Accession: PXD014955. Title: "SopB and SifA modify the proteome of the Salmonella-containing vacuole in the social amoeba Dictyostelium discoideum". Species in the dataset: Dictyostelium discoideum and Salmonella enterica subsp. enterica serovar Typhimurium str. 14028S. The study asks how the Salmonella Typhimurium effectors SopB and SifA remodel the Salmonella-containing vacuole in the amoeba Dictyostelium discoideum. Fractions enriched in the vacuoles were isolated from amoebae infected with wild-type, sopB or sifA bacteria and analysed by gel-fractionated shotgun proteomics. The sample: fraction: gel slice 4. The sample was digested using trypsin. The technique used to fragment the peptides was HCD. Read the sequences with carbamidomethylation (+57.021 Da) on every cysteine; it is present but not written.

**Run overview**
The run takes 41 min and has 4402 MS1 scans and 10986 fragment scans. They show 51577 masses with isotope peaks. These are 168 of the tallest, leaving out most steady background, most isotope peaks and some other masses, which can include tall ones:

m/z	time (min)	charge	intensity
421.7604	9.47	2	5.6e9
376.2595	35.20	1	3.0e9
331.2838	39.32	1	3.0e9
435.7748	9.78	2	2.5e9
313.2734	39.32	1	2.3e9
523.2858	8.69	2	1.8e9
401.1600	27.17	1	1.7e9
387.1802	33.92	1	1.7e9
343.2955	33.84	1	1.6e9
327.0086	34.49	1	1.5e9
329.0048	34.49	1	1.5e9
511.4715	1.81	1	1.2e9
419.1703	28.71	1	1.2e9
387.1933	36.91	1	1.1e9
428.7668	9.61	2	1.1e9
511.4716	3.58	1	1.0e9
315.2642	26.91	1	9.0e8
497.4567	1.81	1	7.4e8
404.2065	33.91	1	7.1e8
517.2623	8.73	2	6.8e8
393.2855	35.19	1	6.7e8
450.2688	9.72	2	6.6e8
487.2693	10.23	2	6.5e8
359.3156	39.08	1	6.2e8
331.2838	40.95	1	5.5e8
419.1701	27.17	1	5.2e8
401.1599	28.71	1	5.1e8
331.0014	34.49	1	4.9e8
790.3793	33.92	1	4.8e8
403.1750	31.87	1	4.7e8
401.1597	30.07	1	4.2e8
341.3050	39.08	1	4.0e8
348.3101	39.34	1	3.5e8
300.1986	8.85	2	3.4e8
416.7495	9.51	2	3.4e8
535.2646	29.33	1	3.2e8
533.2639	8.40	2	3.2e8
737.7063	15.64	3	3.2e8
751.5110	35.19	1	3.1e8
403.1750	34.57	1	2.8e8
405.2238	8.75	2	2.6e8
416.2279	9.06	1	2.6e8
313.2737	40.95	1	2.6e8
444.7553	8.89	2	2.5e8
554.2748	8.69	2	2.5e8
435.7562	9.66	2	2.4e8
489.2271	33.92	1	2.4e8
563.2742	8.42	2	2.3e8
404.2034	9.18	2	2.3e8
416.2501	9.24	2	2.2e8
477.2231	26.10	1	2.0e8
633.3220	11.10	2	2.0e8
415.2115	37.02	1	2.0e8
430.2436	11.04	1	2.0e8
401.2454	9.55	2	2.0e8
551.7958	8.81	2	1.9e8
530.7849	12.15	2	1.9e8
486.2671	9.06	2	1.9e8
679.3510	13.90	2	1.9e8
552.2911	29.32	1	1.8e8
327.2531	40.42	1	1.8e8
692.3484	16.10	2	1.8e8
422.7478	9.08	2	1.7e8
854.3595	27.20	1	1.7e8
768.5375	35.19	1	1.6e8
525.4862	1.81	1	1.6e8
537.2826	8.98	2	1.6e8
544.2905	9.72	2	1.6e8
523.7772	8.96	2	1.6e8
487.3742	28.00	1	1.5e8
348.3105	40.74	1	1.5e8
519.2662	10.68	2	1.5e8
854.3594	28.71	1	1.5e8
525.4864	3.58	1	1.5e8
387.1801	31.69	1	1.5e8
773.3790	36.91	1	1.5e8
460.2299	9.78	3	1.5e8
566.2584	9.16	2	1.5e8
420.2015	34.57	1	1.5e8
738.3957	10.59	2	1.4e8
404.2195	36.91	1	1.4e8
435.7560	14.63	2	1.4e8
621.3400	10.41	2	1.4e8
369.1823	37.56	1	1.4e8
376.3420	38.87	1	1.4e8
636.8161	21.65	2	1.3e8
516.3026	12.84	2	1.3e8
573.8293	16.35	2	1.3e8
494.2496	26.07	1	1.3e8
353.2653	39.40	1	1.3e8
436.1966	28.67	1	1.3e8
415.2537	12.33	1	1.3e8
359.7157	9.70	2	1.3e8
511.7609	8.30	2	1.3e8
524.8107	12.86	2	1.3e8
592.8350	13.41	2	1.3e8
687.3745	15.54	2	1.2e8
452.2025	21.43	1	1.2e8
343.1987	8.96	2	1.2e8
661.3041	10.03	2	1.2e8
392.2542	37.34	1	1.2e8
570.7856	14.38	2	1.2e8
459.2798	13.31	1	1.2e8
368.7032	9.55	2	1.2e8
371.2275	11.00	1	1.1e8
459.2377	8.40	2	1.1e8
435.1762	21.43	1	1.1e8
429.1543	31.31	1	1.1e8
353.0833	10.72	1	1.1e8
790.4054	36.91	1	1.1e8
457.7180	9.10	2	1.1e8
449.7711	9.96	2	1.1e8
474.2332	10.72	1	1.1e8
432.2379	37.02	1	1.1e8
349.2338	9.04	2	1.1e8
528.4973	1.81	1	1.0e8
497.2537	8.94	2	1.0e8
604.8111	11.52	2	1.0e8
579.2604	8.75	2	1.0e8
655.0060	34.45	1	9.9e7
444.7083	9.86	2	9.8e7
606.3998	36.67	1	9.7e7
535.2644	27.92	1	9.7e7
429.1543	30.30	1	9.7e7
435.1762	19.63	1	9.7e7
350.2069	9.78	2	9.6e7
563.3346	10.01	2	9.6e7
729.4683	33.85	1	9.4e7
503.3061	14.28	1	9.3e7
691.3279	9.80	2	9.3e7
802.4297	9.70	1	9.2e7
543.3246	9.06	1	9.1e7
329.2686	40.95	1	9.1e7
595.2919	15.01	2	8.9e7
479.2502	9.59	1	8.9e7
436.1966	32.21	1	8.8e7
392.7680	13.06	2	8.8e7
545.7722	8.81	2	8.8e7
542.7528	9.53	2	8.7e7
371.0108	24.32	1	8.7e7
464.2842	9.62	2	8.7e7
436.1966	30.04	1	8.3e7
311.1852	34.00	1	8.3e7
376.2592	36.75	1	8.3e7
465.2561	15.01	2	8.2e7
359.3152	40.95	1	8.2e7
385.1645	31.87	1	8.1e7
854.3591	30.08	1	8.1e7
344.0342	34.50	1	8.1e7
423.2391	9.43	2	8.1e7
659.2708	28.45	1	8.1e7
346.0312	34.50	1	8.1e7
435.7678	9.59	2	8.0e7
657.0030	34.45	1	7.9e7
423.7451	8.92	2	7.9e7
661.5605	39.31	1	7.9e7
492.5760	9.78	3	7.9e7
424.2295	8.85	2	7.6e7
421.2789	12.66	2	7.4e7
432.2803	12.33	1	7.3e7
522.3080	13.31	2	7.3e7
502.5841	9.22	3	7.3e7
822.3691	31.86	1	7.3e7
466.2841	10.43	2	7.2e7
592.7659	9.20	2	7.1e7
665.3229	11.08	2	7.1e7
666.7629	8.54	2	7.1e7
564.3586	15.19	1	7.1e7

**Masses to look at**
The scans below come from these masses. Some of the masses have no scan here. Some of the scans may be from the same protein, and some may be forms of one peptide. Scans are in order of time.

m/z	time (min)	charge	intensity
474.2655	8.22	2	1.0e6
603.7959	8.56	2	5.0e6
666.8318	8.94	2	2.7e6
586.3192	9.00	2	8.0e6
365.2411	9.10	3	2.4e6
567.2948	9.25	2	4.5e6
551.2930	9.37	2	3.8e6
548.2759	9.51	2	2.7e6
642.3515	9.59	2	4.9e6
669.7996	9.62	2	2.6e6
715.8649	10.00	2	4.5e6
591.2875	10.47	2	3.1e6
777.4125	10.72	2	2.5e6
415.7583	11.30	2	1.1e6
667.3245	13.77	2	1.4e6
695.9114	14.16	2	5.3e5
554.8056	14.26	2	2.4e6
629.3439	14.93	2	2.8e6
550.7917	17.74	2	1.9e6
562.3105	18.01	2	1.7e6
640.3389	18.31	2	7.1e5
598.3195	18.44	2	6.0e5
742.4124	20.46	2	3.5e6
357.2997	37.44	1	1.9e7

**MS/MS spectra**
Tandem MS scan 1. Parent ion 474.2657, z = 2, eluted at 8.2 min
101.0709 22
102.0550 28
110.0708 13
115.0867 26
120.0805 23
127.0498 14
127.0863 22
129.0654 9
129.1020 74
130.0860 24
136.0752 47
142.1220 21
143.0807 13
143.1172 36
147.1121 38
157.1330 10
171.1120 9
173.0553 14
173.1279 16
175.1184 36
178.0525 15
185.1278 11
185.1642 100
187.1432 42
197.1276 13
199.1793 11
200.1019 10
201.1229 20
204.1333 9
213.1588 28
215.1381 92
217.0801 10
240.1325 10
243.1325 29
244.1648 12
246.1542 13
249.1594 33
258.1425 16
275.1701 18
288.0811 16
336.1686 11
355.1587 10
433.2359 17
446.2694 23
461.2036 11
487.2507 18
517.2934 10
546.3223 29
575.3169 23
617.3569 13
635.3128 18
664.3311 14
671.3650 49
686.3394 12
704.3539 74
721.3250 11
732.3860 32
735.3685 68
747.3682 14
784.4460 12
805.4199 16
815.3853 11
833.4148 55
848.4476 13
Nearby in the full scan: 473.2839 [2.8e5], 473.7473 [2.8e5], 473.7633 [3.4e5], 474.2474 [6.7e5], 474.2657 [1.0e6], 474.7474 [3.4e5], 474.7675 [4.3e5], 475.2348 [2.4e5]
Peak annotations:
y1 147.1121
y2 275.1701
y4 517.2934
y5 664.3311
y6 735.3685
y7 848.4476
b2 213.1588
y1-H2O 129.1020
y1-NH3 130.0860
y2-NH3 258.1425
y6-CH4SO 671.3650
a2 185.1642
internal LAM(ox)E 461.2036
imm(Q) 101.0709
imm(E) 102.0550
Proposed peptide: VLAM(ox)EIQK
Estimated probability: 0.99
Source protein: TSET complex member tstB (tstB, Q54TB8)

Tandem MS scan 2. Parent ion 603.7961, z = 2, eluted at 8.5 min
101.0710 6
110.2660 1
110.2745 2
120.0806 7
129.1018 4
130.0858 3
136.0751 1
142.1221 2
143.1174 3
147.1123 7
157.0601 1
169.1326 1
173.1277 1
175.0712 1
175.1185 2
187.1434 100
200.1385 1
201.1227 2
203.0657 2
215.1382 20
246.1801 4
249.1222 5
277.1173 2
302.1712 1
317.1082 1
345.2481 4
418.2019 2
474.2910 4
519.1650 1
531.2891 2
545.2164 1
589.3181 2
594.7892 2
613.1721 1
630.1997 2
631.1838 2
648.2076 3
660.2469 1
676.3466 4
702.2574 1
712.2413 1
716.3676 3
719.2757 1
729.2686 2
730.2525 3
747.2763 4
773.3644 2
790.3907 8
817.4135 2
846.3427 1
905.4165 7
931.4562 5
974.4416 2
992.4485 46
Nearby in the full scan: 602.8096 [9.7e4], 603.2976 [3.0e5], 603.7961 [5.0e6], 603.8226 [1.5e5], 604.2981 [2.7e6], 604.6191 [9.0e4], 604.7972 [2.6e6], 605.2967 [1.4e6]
Peak annotations:
y1 147.1123
y2 246.1801
y3 345.2481
y4 474.2910
y5 589.3181
y6 676.3466
y7 790.3907
y8 905.4165
y9 992.4485
b2 215.1382
b3 302.1712
y1-H2O 129.1018
y1-NH3 130.0858
y7-NH3 773.3644
y9-H2O 974.4416
a2 187.1434
precursor-H2O^2 594.7892
internal LS-CO 173.1277
internal SD-CO 175.0712
internal LS 201.1227
internal SD 203.0657
internal SDN 317.1082
Proposed peptide: TLSDNSDEVVK
Estimated probability: 0.99
Source protein: Vacuolar protein 14 C-terminal Fig4-binding domain-containing protein (DDB_G0289233, Q54HT3)

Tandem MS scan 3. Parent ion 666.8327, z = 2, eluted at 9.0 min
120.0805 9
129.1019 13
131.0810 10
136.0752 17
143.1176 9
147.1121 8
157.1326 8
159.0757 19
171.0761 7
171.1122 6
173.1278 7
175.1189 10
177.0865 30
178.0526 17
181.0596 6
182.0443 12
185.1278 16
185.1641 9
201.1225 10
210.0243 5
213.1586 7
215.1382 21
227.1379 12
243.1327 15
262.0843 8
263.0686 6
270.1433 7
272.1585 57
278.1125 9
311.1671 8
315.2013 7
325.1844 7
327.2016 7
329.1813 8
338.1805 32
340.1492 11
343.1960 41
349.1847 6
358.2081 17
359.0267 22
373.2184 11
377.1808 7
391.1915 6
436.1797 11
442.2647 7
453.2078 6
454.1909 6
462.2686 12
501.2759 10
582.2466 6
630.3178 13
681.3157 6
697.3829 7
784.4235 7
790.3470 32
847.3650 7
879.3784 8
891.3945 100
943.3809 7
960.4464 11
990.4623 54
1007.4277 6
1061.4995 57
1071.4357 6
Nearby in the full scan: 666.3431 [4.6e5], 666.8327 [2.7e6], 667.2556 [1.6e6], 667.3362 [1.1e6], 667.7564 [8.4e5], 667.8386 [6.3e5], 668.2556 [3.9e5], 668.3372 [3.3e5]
Peak annotations:
y1 175.1189
y3 373.2184
y4 501.2759
y5 630.3178
y6 790.3470
y7 891.3945
y8 990.4623
b2 159.0757
b3 272.1585
b4 343.1960
b5 442.2647
b9 960.4464
b4-H2O 325.1844
a2 131.0810
a4 315.2013
internal AV-CO 143.1176
internal AI-CO 157.1326
internal AV 171.1122
internal VT-CO 173.1278
internal AI 185.1278
internal VT 201.1225
Proposed peptide: SAIAVTCEQTPR
Estimated probability: 0.99
Source protein: Large ribosomal subunit protein eL13 (rpl13, Q54E20)
Another precursor seems to contribute: NM(ox)QDM(ox)VEDYR [z=2] - b2 262.0843, y2 338.1805, y3 453.2078, y4 582.2466, y5 681.3157, y7 943.3809, y8 1071.4357

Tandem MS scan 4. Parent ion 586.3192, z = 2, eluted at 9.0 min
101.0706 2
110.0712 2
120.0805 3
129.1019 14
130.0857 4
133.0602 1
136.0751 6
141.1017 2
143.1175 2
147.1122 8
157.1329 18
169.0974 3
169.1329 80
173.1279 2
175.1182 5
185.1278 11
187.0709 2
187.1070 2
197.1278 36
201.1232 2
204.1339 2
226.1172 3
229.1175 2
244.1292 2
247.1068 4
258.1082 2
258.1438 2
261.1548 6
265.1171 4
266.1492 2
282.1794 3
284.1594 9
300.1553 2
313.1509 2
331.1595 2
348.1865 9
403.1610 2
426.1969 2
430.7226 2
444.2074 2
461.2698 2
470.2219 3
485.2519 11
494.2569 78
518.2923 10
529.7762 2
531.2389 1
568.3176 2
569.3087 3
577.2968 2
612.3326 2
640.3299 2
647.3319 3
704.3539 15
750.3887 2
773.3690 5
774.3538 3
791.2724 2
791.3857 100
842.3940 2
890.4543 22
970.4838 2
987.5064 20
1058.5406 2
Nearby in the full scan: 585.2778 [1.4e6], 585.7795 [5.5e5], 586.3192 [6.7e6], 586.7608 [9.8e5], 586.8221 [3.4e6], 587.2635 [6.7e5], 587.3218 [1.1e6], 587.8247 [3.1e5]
Peak annotations:
y1 147.1122
y2 261.1548
y3 348.1865
y4 461.2698
y5 518.2923
y6 647.3319
y7 704.3539
y8 791.3857
y9 890.4543
y10 987.5064
y10^2 494.2569
y11 1058.5406
y11^2 529.7762
b2 185.1278
b3 282.1794
y1-H2O 129.1019
y1-NH3 130.0857
y2-NH3 244.1292
y3-NH3 331.1595
y8-H2O 773.3690
y8-NH3 774.3538
y10-NH3 970.4838
y10-H2O^2 485.2519
a2 157.1329
internal AP-CO 141.1017
internal AP 169.0974
internal PV-CO 169.1329
internal LS-CO 173.1279
internal GE 187.0709
internal VS 187.1070
internal PV 197.1278
internal LS 201.1232
internal GLS 258.1438
internal PVS-H2O 266.1492
internal PVS 284.1594
internal EGL 300.1553
internal PVSGE 470.2219
Proposed peptide: LAPVSGEGLSNK
Estimated probability: 0.99
Source protein: Uncharacterized protein (DDB_G0288477, Q54IW4)

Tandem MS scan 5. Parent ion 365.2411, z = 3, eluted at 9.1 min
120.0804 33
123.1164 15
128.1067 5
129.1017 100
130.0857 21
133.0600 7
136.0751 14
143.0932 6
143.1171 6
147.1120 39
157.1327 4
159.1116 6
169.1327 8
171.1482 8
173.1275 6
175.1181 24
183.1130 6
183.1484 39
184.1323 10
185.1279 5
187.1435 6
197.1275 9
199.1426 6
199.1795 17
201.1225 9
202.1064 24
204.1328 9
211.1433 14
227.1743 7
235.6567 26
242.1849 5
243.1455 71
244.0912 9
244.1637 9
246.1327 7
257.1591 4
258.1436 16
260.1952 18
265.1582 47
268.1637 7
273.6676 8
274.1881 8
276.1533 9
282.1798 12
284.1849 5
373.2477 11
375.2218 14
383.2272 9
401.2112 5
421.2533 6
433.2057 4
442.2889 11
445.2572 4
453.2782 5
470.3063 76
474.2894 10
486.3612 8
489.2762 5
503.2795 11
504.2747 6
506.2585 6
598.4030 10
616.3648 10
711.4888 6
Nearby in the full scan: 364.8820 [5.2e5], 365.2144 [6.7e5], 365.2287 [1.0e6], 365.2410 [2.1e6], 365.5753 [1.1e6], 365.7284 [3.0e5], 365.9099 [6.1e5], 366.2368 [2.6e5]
Peak annotations:
y1 175.1181
y2 274.1881
y4 470.3063
y4^2 235.6567
y5 598.4030
y6 711.4888
y8^2 442.2889
b2 211.1433
b3 282.1798
b4 383.2272
y2-NH3 257.1591
y4-NH3 453.2782
a2 183.1484
Proposed peptide: PIATLKPVVR
Estimated probability: 0.99
Source protein: Large ribosomal subunit protein eL13 (rpl13, Q54E20)

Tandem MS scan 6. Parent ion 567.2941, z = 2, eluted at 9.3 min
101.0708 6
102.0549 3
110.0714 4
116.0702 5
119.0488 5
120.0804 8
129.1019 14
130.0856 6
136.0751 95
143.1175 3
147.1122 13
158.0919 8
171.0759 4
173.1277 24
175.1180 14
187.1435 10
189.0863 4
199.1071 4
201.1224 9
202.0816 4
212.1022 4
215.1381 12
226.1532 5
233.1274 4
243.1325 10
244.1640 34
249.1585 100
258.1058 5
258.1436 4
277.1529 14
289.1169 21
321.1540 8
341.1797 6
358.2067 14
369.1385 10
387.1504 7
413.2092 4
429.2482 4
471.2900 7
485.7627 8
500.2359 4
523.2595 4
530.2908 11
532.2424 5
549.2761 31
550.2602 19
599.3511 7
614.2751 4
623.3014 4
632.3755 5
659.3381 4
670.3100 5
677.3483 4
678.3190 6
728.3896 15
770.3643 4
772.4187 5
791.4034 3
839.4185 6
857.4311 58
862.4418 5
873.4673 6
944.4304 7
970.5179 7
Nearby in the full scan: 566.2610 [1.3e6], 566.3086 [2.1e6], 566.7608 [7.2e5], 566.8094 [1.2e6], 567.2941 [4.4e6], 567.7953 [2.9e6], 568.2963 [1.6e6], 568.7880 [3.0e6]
Peak annotations:
y1 147.1122
y2 244.1640
y3 358.2067
y4 471.2900
y5 599.3511
y6 728.3896
y7 857.4311
y8 970.5179
y8^2 485.7627
b2 277.1529
y1-H2O 129.1019
y1-NH3 130.0856
y2-H2O 226.1532
y3-NH3 341.1797
y7-H2O 839.4185
a2 249.1585
internal NP 212.1022
internal IE-CO 215.1381
internal IE 243.1325
internal EQ 258.1058
internal EEQ-H2O 369.1385
internal EEQ 387.1504
internal IEEQ 500.2359
imm(Q) 101.0708
imm(E) 102.0549
imm(Y) 136.0751
Proposed peptide: YIEEQLNPK
Estimated probability: 0.99
Source protein: Uncharacterized protein (DDB_G0288477, Q54IW4)

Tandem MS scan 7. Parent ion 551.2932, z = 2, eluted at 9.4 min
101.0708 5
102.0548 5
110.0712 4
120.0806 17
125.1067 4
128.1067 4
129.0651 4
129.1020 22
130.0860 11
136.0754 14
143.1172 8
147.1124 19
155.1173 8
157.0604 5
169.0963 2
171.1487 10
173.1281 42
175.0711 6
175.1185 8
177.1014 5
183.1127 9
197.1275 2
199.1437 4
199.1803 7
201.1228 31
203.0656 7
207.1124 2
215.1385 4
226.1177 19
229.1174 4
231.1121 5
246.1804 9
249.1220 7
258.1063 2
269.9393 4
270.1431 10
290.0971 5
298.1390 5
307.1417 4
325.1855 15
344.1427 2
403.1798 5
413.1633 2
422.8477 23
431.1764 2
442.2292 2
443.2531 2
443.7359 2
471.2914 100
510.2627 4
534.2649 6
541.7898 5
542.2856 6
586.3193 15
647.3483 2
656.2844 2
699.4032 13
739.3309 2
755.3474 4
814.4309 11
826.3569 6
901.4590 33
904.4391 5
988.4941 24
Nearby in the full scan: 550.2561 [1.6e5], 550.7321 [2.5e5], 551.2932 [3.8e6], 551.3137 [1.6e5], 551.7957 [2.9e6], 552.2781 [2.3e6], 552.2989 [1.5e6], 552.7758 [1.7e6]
Peak annotations:
y1 147.1124
y2 246.1804
y4 471.2914
y5 586.3193
y6 699.4032
y7 814.4309
y8 901.4590
y9 988.4941
b2 201.1228
b4 403.1798
y1-H2O 129.1020
y1-NH3 130.0860
y8-H2O^2 442.2292
b2-H2O 183.1127
b3-H2O 270.1431
a2 173.1281
precursor-H2O^2 542.2856
internal SS-H2O 157.0604
internal SS 175.0711
internal SD 203.0656
internal PQ 226.1177
internal DL 229.1174
internal SSD 290.0971
internal PQV 325.1855
internal DLD 344.1427
internal SDLD 431.1764
imm(Q) 101.0708
Proposed peptide: LSSDLDPQVK
Estimated probability: 0.99
Source protein: Vacuolar protein 14 C-terminal Fig4-binding domain-containing protein (DDB_G0289233, Q54HT3)

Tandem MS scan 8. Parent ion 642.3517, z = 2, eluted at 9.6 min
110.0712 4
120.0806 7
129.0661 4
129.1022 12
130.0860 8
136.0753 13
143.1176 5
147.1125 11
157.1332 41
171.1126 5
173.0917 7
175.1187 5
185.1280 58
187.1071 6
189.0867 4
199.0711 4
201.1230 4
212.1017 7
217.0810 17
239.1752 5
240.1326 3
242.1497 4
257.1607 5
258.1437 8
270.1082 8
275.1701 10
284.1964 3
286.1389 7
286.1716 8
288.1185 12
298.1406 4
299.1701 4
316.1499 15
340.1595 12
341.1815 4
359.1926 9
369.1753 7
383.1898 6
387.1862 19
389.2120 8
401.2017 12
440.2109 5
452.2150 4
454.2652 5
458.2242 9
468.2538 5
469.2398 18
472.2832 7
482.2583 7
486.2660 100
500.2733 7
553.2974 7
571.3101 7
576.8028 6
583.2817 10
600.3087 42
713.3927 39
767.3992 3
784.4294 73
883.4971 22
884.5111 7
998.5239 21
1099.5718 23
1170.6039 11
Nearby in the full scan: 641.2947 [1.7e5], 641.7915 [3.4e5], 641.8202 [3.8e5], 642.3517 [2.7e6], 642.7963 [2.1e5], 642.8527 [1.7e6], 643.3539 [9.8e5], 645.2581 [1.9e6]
Peak annotations:
y1 147.1125
y2 275.1701
y3 389.2120
y4 486.2660
y5 600.3087
y6 713.3927
y7 784.4294
y8 883.4971
y9 998.5239
y10 1099.5718
y11 1170.6039
b2 185.1280
b4 401.2017
b5 500.2733
b6 571.3101
y1-H2O 129.1022
y1-NH3 130.0860
y2-H2O 257.1607
y2-NH3 258.1437
y4-H2O 468.2538
y4-NH3 469.2398
y5-NH3 583.2817
y7-NH3 767.3992
y11-H2O^2 576.8028
b4-H2O 383.1898
b5-H2O 482.2583
b6-H2O 553.2974
a2 157.1332
internal VA-CO 143.1176
internal VA 171.1126
internal AT 173.0917
internal TD-CO 189.0867
internal TD-H2O 199.0711
internal NP 212.1017
internal TD 217.0810
internal ATD-H2O 270.1082
internal VAL 284.1964
internal DVA 286.1389
internal ATD 288.1185
internal TDV-H2O 298.1406
internal ALN 299.1701
internal TDV 316.1499
internal PNQ 340.1595
internal ATDV 387.1862
Proposed peptide: IATDVALNPNQK
Estimated probability: 0.99
Source protein: Thimet-like oligopeptidase (DDB_G0292362, Q54DD2)

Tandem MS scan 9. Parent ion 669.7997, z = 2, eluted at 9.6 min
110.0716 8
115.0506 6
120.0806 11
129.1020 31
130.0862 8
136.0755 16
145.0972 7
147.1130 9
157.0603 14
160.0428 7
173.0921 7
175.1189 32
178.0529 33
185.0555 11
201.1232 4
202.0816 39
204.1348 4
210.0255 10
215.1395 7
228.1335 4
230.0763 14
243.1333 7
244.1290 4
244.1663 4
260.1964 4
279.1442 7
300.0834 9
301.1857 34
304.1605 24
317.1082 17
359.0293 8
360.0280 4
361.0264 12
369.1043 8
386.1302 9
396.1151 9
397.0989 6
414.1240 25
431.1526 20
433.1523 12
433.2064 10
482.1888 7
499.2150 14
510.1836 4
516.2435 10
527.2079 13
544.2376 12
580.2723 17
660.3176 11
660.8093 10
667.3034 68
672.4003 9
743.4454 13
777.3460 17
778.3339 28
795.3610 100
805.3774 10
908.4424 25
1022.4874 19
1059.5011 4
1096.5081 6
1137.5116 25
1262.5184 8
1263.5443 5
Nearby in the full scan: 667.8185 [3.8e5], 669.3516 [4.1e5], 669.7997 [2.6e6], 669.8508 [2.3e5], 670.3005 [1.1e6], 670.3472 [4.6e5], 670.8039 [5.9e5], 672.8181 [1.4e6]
Peak annotations:
y1 175.1189
y2 304.1605
y3 433.2064
y4 580.2723
y5 667.3034
y6 795.3610
y7 908.4424
y8 1022.4874
y9 1137.5116
b2 202.0816
b3 317.1082
b4 431.1526
b5 544.2376
y6-H2O 777.3460
y6-NH3 778.3339
b2-NH3 185.0555
b3-NH3 300.0834
b4-NH3 414.1240
b5-NH3 527.2079
a5 516.2435
internal NI 228.1335
internal ND 230.0763
imm(F) 120.0806
Proposed peptide: SNDNIQSFEER
Estimated probability: 0.99
Source protein: Thimet-like oligopeptidase (DDB_G0292362, Q54DD2)

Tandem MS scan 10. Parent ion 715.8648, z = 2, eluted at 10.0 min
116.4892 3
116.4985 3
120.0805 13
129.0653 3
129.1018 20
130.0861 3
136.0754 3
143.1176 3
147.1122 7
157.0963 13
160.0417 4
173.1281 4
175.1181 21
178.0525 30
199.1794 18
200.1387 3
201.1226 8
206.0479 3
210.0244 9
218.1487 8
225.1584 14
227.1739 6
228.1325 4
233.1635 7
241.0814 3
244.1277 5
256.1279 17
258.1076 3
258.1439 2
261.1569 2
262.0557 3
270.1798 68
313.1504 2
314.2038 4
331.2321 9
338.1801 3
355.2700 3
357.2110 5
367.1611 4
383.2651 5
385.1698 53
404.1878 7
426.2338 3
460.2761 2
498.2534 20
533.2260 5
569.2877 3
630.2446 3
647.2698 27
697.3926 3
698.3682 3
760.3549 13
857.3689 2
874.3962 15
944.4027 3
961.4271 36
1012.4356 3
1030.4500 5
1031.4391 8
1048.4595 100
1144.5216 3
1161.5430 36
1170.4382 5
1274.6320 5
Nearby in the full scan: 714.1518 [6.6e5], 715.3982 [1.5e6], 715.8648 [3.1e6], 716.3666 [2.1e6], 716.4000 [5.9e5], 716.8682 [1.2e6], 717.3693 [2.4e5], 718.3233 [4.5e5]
Peak annotations:
y1 175.1181
y3 404.1878
y4 533.2260
y5 647.2698
y6 760.3549
y7 874.3962
y8 961.4271
y9 1048.4595
y10 1161.5430
y11 1274.6320
b2 157.0963
b3 270.1798
b4 383.2651
y5-NH3 630.2446
y7-NH3 857.3689
y8-NH3 944.4027
y9-H2O 1030.4500
y9-NH3 1031.4391
y10-NH3 1144.5216
a2 129.1018
a4 355.2700
internal IS-CO 173.1281
internal II-CO 199.1794
internal NI-CO 200.1387
internal IS 201.1226
internal II 227.1739
internal NI 228.1325
internal IIS 314.2038
Proposed peptide: GVIISSNINENDR
Estimated probability: 0.99
Source protein: Uncharacterized protein (DDB_G0288477, Q54IW4)

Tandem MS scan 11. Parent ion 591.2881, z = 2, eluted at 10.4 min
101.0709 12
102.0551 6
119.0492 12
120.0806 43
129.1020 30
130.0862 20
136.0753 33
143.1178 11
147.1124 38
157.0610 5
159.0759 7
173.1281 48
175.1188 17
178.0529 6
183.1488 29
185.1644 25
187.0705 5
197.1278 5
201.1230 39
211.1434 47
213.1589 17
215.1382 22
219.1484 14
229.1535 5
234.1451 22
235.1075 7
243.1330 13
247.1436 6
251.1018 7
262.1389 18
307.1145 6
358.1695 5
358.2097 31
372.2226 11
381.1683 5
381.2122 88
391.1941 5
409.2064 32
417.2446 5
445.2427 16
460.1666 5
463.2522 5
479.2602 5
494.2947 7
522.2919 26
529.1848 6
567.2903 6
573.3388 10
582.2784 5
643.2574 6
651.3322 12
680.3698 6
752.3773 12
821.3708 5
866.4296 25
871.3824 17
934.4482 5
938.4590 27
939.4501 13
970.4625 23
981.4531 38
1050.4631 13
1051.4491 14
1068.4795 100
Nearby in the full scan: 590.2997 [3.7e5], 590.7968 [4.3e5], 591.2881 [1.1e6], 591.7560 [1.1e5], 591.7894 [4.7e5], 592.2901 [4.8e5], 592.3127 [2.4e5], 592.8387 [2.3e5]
Peak annotations:
y1 147.1124
y2 262.1389
y3 409.2064
y4 522.2919
y5 651.3322
y6 752.3773
y7 866.4296
y8 981.4531
y9 1068.4795
b2 201.1230
y1-H2O 129.1020
y1-NH3 130.0862
y3-H2O 391.1941
y9-H2O 1050.4631
y9-NH3 1051.4491
b6-NH3 643.2574
a2 173.1281
precursor-H2O^2 582.2784
internal EL-CO 215.1382
internal EL 243.1330
internal DNTE 460.1666
imm(E) 102.0551
imm(F) 120.0806
Proposed peptide: ISDNTELFDK
Estimated probability: 0.99
Source protein: Vacuolar protein 14 C-terminal Fig4-binding domain-containing protein (DDB_G0289233, Q54HT3)

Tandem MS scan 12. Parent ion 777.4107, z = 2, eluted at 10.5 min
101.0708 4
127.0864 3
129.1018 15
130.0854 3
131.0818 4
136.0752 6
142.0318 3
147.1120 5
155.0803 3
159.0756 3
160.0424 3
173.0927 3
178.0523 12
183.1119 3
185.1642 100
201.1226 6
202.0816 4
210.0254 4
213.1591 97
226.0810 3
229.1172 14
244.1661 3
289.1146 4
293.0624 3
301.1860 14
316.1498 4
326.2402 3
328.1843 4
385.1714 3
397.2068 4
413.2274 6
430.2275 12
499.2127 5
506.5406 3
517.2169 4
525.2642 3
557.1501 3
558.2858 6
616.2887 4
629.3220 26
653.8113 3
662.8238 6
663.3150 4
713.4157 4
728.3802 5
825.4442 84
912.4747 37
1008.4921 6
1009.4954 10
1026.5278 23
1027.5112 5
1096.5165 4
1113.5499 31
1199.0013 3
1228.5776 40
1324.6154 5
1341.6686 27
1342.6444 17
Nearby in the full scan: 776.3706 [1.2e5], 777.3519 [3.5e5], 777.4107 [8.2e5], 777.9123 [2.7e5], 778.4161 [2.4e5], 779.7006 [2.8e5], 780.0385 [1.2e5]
Peak annotations:
y1 147.1120
y2 244.1661
y3 301.1860
y4 430.2275
y5 558.2858
y6 629.3220
y8 825.4442
y8^2 413.2274
y9 912.4747
y10 1026.5278
y11 1113.5499
y12 1228.5776
y13 1341.6686
b2 213.1591
b3 326.2402
y1-H2O 129.1018
y1-NH3 130.0854
y10-NH3 1009.4954
y11-NH3 1096.5165
y13-NH3^2 662.8238
a2 185.1642
internal GP-CO 127.0864
internal GP 155.0803
internal LD-CO 201.1226
internal SN 202.0816
internal LD 229.1172
internal SNS 289.1146
internal LDS 316.1498
internal VLD 328.1843
internal PVAQE 525.2642
imm(Q) 101.0708
Proposed peptide: IVLDSNSPVAQEGPK
Estimated probability: 0.99
Source protein: Uncharacterized protein (DDB_G0288477, Q54IW4)

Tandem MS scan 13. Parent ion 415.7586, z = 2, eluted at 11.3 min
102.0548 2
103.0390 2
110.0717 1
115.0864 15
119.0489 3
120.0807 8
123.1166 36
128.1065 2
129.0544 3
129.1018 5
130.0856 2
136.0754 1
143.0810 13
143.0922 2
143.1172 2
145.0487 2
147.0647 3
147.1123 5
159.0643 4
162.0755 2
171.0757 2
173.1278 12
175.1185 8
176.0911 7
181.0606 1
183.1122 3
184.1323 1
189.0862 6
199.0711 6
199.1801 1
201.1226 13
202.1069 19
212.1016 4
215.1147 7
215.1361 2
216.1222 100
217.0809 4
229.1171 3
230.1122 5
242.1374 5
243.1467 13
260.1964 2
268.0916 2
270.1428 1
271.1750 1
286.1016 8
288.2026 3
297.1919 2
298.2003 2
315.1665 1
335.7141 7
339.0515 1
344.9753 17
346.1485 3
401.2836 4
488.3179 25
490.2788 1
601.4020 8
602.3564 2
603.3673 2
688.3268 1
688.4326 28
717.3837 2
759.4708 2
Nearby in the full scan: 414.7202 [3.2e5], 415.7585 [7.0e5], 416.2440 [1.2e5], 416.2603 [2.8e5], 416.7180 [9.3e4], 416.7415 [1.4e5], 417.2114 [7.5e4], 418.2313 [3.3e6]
Peak annotations:
y1 175.1185
y2 288.2026
y3 401.2836
y4 488.3179
y5 601.4020
y6 688.4326
y7 759.4708
b2 143.0810
b3 230.1122
y2-NH3 271.1750
y6-H2O^2 335.7141
b3-H2O 212.1016
a2 115.0864
Proposed peptide: AASLSLLR
Estimated probability: 0.99
Source protein: Dihydrolipoamide acetyltransferase component of pyruvate dehydrogenase complex (bkdC, Q54TR7)

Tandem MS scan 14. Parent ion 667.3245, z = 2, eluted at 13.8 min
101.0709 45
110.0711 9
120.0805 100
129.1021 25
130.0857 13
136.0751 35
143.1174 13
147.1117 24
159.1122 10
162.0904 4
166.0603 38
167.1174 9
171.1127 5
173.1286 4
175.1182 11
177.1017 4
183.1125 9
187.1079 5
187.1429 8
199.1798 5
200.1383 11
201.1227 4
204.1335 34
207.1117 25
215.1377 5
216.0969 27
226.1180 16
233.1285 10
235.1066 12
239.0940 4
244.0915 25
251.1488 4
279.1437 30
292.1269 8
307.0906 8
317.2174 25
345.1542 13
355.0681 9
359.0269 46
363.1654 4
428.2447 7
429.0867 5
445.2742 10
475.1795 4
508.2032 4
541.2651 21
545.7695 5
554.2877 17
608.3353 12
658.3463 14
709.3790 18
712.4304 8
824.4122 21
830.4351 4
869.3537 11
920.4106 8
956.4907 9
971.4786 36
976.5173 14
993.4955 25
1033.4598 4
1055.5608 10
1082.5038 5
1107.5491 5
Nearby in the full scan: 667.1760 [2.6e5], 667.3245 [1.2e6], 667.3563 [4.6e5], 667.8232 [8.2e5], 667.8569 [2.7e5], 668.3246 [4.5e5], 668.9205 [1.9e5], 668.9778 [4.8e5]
Peak annotations:
y1 147.1117
y2 204.1335
y3 317.2174
y4 445.2742
y5 608.3353
y6 709.3790
y7 824.4122
y8 971.4786
b2 235.1066
b3 363.1654
y1-H2O 129.1021
y1-NH3 130.0857
y2-NH3 187.1079
y4-NH3 428.2447
y9-NH3 1082.5038
y9-H2O^2 541.2651
b3-H2O 345.1542
a2 207.1117
internal LG-CO 143.1174
internal LG 171.1127
internal SQ 216.0969
internal YQ 292.1269
internal DTYQ 508.2032
imm(Q) 101.0709
imm(F) 120.0805
imm(Y) 136.0751
Proposed peptide: FSQFDTYQLGK
Estimated probability: 0.99
Source protein: WD40 repeat-containing protein (DDB_G0293070, Q54CB5)

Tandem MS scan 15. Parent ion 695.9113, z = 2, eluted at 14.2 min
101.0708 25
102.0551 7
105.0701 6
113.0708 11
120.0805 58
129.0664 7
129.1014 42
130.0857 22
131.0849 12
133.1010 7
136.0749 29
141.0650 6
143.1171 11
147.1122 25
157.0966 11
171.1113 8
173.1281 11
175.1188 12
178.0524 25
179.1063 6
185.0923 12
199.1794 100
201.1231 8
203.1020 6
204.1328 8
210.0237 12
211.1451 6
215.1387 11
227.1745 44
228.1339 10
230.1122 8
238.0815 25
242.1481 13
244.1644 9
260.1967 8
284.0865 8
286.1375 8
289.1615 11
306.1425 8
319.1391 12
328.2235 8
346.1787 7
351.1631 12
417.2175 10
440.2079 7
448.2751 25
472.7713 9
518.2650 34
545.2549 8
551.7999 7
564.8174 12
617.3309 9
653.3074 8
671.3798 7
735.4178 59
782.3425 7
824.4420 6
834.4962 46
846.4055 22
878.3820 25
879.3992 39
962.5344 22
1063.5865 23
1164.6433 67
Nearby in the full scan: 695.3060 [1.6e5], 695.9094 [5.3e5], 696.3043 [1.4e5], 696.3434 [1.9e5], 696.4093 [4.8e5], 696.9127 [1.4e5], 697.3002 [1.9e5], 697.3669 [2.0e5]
Peak annotations:
y1 147.1122
y2 260.1967
y4 448.2751
y7 735.4178
y8 834.4962
y9 962.5344
y10 1063.5865
y11 1164.6433
b2 227.1745
b3 328.2235
y1-H2O 129.1014
y1-NH3 130.0857
y9-H2O^2 472.7713
a2 199.1794
imm(Q) 101.0708
Proposed peptide: ILTTQVSSITSLK
Estimated probability: 0.99
Source protein: WD40 repeat-containing protein (DDB_G0293070, Q54CB5)

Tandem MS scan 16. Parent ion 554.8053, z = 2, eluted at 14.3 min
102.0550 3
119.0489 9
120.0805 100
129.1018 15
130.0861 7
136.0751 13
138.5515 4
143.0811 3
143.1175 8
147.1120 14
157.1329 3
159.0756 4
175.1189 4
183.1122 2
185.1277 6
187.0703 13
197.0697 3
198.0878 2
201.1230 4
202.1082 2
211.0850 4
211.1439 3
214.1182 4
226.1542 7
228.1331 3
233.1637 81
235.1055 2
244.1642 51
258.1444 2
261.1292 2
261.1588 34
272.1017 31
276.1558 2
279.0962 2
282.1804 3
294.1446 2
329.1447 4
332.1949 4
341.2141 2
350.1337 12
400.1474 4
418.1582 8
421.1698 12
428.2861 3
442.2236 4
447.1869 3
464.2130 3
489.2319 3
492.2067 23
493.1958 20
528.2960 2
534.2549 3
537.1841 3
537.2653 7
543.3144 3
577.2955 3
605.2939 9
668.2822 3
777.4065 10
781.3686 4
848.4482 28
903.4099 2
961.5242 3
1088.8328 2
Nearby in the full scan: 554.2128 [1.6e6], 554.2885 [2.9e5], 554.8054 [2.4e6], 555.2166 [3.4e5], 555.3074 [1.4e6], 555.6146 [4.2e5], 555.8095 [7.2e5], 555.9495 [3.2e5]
Peak annotations:
y1 147.1120
y2 244.1642
y4 428.2861
y5 543.3144
y7 777.4065
y8 848.4482
y9 961.5242
b2 261.1588
b3 332.1949
y1-H2O 129.1018
y1-NH3 130.0861
y2-H2O 226.1542
a2 233.1637
internal AA 143.0811
internal LA-CO 157.1329
internal DA-CO 159.0756
internal LA 185.1277
internal DA 187.0703
internal IP 211.1439
internal AY 235.1055
internal YD 279.0962
internal AIP 282.1804
internal AYD 350.1337
internal AAYD 421.1698
imm(F) 120.0805
imm(Y) 136.0751
Proposed peptide: FLAAYDAIPK
Estimated probability: 0.99
Source protein: WD40 repeat-containing protein (DDB_G0293070, Q54CB5)

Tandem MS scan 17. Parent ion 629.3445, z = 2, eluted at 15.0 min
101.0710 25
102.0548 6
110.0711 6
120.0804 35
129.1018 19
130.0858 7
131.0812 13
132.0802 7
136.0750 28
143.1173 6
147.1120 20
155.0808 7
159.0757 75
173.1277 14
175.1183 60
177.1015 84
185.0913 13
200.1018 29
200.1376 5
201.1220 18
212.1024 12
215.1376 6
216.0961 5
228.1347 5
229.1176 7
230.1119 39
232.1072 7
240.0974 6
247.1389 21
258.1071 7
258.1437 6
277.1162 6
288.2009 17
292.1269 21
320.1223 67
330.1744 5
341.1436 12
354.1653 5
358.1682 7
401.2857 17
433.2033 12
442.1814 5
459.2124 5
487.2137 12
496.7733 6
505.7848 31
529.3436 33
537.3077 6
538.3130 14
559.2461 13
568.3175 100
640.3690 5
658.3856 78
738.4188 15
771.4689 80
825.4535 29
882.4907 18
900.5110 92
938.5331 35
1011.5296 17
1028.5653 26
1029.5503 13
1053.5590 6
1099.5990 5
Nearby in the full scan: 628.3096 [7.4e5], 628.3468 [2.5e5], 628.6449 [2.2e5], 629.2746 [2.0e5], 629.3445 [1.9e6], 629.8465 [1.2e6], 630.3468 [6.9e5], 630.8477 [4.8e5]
Peak annotations:
y1 175.1183
y2 288.2009
y3 401.2857
y4 529.3436
y5 658.3856
y6 771.4689
y7 900.5110
y8 1028.5653
y9 1099.5990
b2 159.0757
b3 230.1119
b4 358.1682
b5 487.2137
y5-H2O 640.3690
y8-H2O^2 505.7848
b3-H2O 212.1024
b4-NH3 341.1436
a2 131.0812
a4 330.1744
internal AQ 200.1018
internal QE-H2O 240.0974
internal QE 258.1071
imm(Q) 101.0710
imm(E) 102.0548
Proposed peptide: TGAQEIEQLIR
Estimated probability: 0.99
Source protein: Vacuolar protein 14 C-terminal Fig4-binding domain-containing protein (DDB_G0289233, Q54HT3)

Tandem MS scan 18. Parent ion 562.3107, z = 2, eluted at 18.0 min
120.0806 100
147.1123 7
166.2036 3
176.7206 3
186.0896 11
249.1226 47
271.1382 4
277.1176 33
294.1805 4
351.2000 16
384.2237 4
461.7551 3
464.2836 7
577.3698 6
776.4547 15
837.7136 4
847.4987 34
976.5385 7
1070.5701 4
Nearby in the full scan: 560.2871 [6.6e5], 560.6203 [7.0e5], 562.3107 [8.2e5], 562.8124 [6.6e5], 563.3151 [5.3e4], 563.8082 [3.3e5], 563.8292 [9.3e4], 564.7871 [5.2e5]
Peak annotations:
y1 147.1123
y2 294.1805
y3 351.2000
y4 464.2836
y5 577.3698
y7 776.4547
y8 847.4987
y9 976.5385
b2 277.1176
a2 249.1226
internal AAQ 271.1382
internal AAQL 384.2237
imm(F) 120.0806
Proposed peptide: FEAAQLLGFK
Estimated probability: 0.99
Source protein: Thimet-like oligopeptidase (DDB_G0292362, Q54DD2)

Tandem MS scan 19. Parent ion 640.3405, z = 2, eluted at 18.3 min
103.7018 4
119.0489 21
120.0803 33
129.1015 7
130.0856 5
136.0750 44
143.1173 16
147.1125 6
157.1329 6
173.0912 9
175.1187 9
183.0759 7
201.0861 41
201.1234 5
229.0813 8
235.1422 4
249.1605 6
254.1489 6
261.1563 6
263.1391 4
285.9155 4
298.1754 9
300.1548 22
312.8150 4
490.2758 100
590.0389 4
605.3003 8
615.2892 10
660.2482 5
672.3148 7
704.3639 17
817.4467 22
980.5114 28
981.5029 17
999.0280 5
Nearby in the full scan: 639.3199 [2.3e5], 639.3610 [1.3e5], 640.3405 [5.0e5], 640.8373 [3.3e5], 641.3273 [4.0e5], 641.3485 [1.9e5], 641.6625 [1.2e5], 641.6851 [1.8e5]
Peak annotations:
y1 175.1187
y4 490.2758
y5 605.3003
y6 704.3639
y7 817.4467
y8 980.5114
b2 201.0861
b3 300.1548
b2-H2O 183.0759
a2 173.0912
internal VY-CO 235.1422
internal VY 263.1391
imm(F) 120.0803
imm(Y) 136.0750
Proposed peptide: EAVYLVDPFAR
Estimated probability: 0.99
Source protein: TSET complex member tstB (tstB, Q54TB8)

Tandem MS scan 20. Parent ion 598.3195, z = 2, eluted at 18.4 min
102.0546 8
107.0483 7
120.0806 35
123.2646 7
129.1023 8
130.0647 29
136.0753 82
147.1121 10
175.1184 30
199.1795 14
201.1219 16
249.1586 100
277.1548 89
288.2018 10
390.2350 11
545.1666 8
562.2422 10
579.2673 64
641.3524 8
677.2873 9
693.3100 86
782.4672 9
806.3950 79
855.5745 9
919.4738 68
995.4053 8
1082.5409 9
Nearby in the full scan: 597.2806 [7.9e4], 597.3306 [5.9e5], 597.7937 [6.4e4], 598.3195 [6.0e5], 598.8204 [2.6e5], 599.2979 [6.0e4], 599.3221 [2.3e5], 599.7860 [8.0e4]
Peak annotations:
y1 175.1184
y4 579.2673
y5 693.3100
y6 806.3950
y7 919.4738
y8 1082.5409
b2 277.1548
b3 390.2350
y4-NH3 562.2422
a2 249.1586
imm(F) 120.0806
imm(Y) 136.0753
Proposed peptide: LYIINPFCR
Estimated probability: 0.95
Source protein: Vacuolar protein 14 C-terminal Fig4-binding domain-containing protein (DDB_G0289233, Q54HT3)

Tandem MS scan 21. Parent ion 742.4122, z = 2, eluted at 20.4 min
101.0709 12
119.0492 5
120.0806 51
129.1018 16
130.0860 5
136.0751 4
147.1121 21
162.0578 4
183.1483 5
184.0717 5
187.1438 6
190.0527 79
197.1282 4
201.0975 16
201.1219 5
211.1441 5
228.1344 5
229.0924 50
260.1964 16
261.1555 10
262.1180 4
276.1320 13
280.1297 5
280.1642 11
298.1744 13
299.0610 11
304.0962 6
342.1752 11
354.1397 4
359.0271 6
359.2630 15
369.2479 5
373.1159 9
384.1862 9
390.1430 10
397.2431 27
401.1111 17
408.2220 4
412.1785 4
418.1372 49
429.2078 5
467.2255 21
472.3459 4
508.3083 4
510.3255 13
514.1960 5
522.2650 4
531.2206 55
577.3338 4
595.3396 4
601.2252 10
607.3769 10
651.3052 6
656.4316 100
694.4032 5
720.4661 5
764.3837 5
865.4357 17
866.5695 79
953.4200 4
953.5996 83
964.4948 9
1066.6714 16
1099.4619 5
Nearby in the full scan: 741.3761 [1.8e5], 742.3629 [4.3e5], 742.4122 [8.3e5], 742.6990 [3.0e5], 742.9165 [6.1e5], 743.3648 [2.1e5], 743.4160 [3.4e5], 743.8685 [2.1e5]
Peak annotations:
y1 147.1121
y2 260.1964
y3 359.2630
y4 472.3459
y6 656.4316
y8 866.5695
y9 953.5996
y10 1066.6714
b1 190.0527
b2 304.0962
b3 418.1372
b4 531.2206
y1-H2O 129.1018
y1-NH3 130.0860
b3-CH4SO 354.1397
b3-NH3 401.1111
b4-CH4SO 467.2255
b4-NH3 514.1960
b5-NH3 601.2252
b6-CH4SO 651.3052
a1 162.0578
a3 390.1430
internal PI-CO 183.1483
internal NN-CO 201.0975
internal LS 201.1219
internal PI 211.1441
internal NL 228.1344
internal NN 229.0924
internal LSP-H2O 280.1642
internal LSP 298.1744
internal NNL 342.1752
internal PSIV 397.2431
internal NNLS 429.2078
internal PIPSI 508.3083
internal PSIVL 510.3255
internal PIPSIV 607.3769
Proposed peptide: (ac)-M(ox)NNLSPIPSIVLK
Estimated probability: 0.99
Source protein: Vacuolar protein 14 C-terminal Fig4-binding domain-containing protein (DDB_G0289233, Q54HT3)

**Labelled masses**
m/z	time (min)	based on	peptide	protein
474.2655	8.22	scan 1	VLAM(ox)EIQK	tstB
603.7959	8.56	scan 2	TLSDNSDEVVK	Vacuolar protein 14 C-terminal Fig4-binding domain-containing protein (Q54HT3)
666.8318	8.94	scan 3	SAIAVTCEQTPR	rpl13
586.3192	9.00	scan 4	LAPVSGEGLSNK	Uncharacterized protein (Q54IW4)
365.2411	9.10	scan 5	PIATLKPVVR	rpl13
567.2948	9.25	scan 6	YIEEQLNPK	Uncharacterized protein (Q54IW4)
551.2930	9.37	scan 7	LSSDLDPQVK	Vacuolar protein 14 C-terminal Fig4-binding domain-containing protein (Q54HT3)
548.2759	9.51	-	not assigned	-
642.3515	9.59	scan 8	IATDVALNPNQK	DDB_G0292362
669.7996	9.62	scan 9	SNDNIQSFEER	DDB_G0292362
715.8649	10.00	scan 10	GVIISSNINENDR	Uncharacterized protein (Q54IW4)
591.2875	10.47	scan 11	ISDNTELFDK	Vacuolar protein 14 C-terminal Fig4-binding domain-containing protein (Q54HT3)
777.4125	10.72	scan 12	IVLDSNSPVAQEGPK	Uncharacterized protein (Q54IW4)
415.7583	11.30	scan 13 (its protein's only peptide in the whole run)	AASLSLLR	bkdC (rests on one peptide)
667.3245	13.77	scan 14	FSQFDTYQLGK	WD40 repeat-containing protein (Q54CB5)
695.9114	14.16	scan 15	ILTTQVSSITSLK	WD40 repeat-containing protein (Q54CB5)
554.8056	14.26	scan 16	FLAAYDAIPK	WD40 repeat-containing protein (Q54CB5)
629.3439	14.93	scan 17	TGAQEIEQLIR	Vacuolar protein 14 C-terminal Fig4-binding domain-containing protein (Q54HT3)
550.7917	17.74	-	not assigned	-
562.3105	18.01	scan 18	FEAAQLLGFK	DDB_G0292362
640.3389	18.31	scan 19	EAVYLVDPFAR	tstB
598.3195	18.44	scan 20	LYIINPFCR	Vacuolar protein 14 C-terminal Fig4-binding domain-containing protein (Q54HT3)
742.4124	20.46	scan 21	(ac)-M(ox)NNLSPIPSIVLK	Vacuolar protein 14 C-terminal Fig4-binding domain-containing protein (Q54HT3)
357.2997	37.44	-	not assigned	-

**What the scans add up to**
- Scans 1 and 19: 2 peptides of TSET complex member tstB (tstB, Q54TB8). These scans cover residues 272-282 and 697-704 of its 877 residues.
- Scans 2, 7, 11, 17, 20 and 21: 6 peptides of Vacuolar protein 14 C-terminal Fig4-binding domain-containing protein (DDB_G0289233, Q54HT3). These scans cover residues 1-13, 25-35, 139-148, 181-189, 386-396 and 405-414 of its 801 residues.
- Scans 3 and 5: 2 peptides of Large ribosomal subunit protein eL13 (rpl13, Q54E20). These scans cover residues 49-58 and 156-167 of its 209 residues.
- Scans 4, 6, 10 and 12: 4 peptides of Uncharacterized protein (DDB_G0288477, Q54IW4). These scans cover residues 87-95, 410-422, 456-470 and 600-611 of its 637 residues.
- Scans 8, 9 and 18: 3 peptides of Thimet-like oligopeptidase (DDB_G0292362, Q54DD2). These scans cover residues 252-261, 275-285 and 576-587 of its 673 residues.
- Scans 14, 15 and 16: 3 peptides of WD40 repeat-containing protein (DDB_G0293070, Q54CB5). These scans cover residues 212-222, 387-396 and 2356-2368 of its 2430 residues.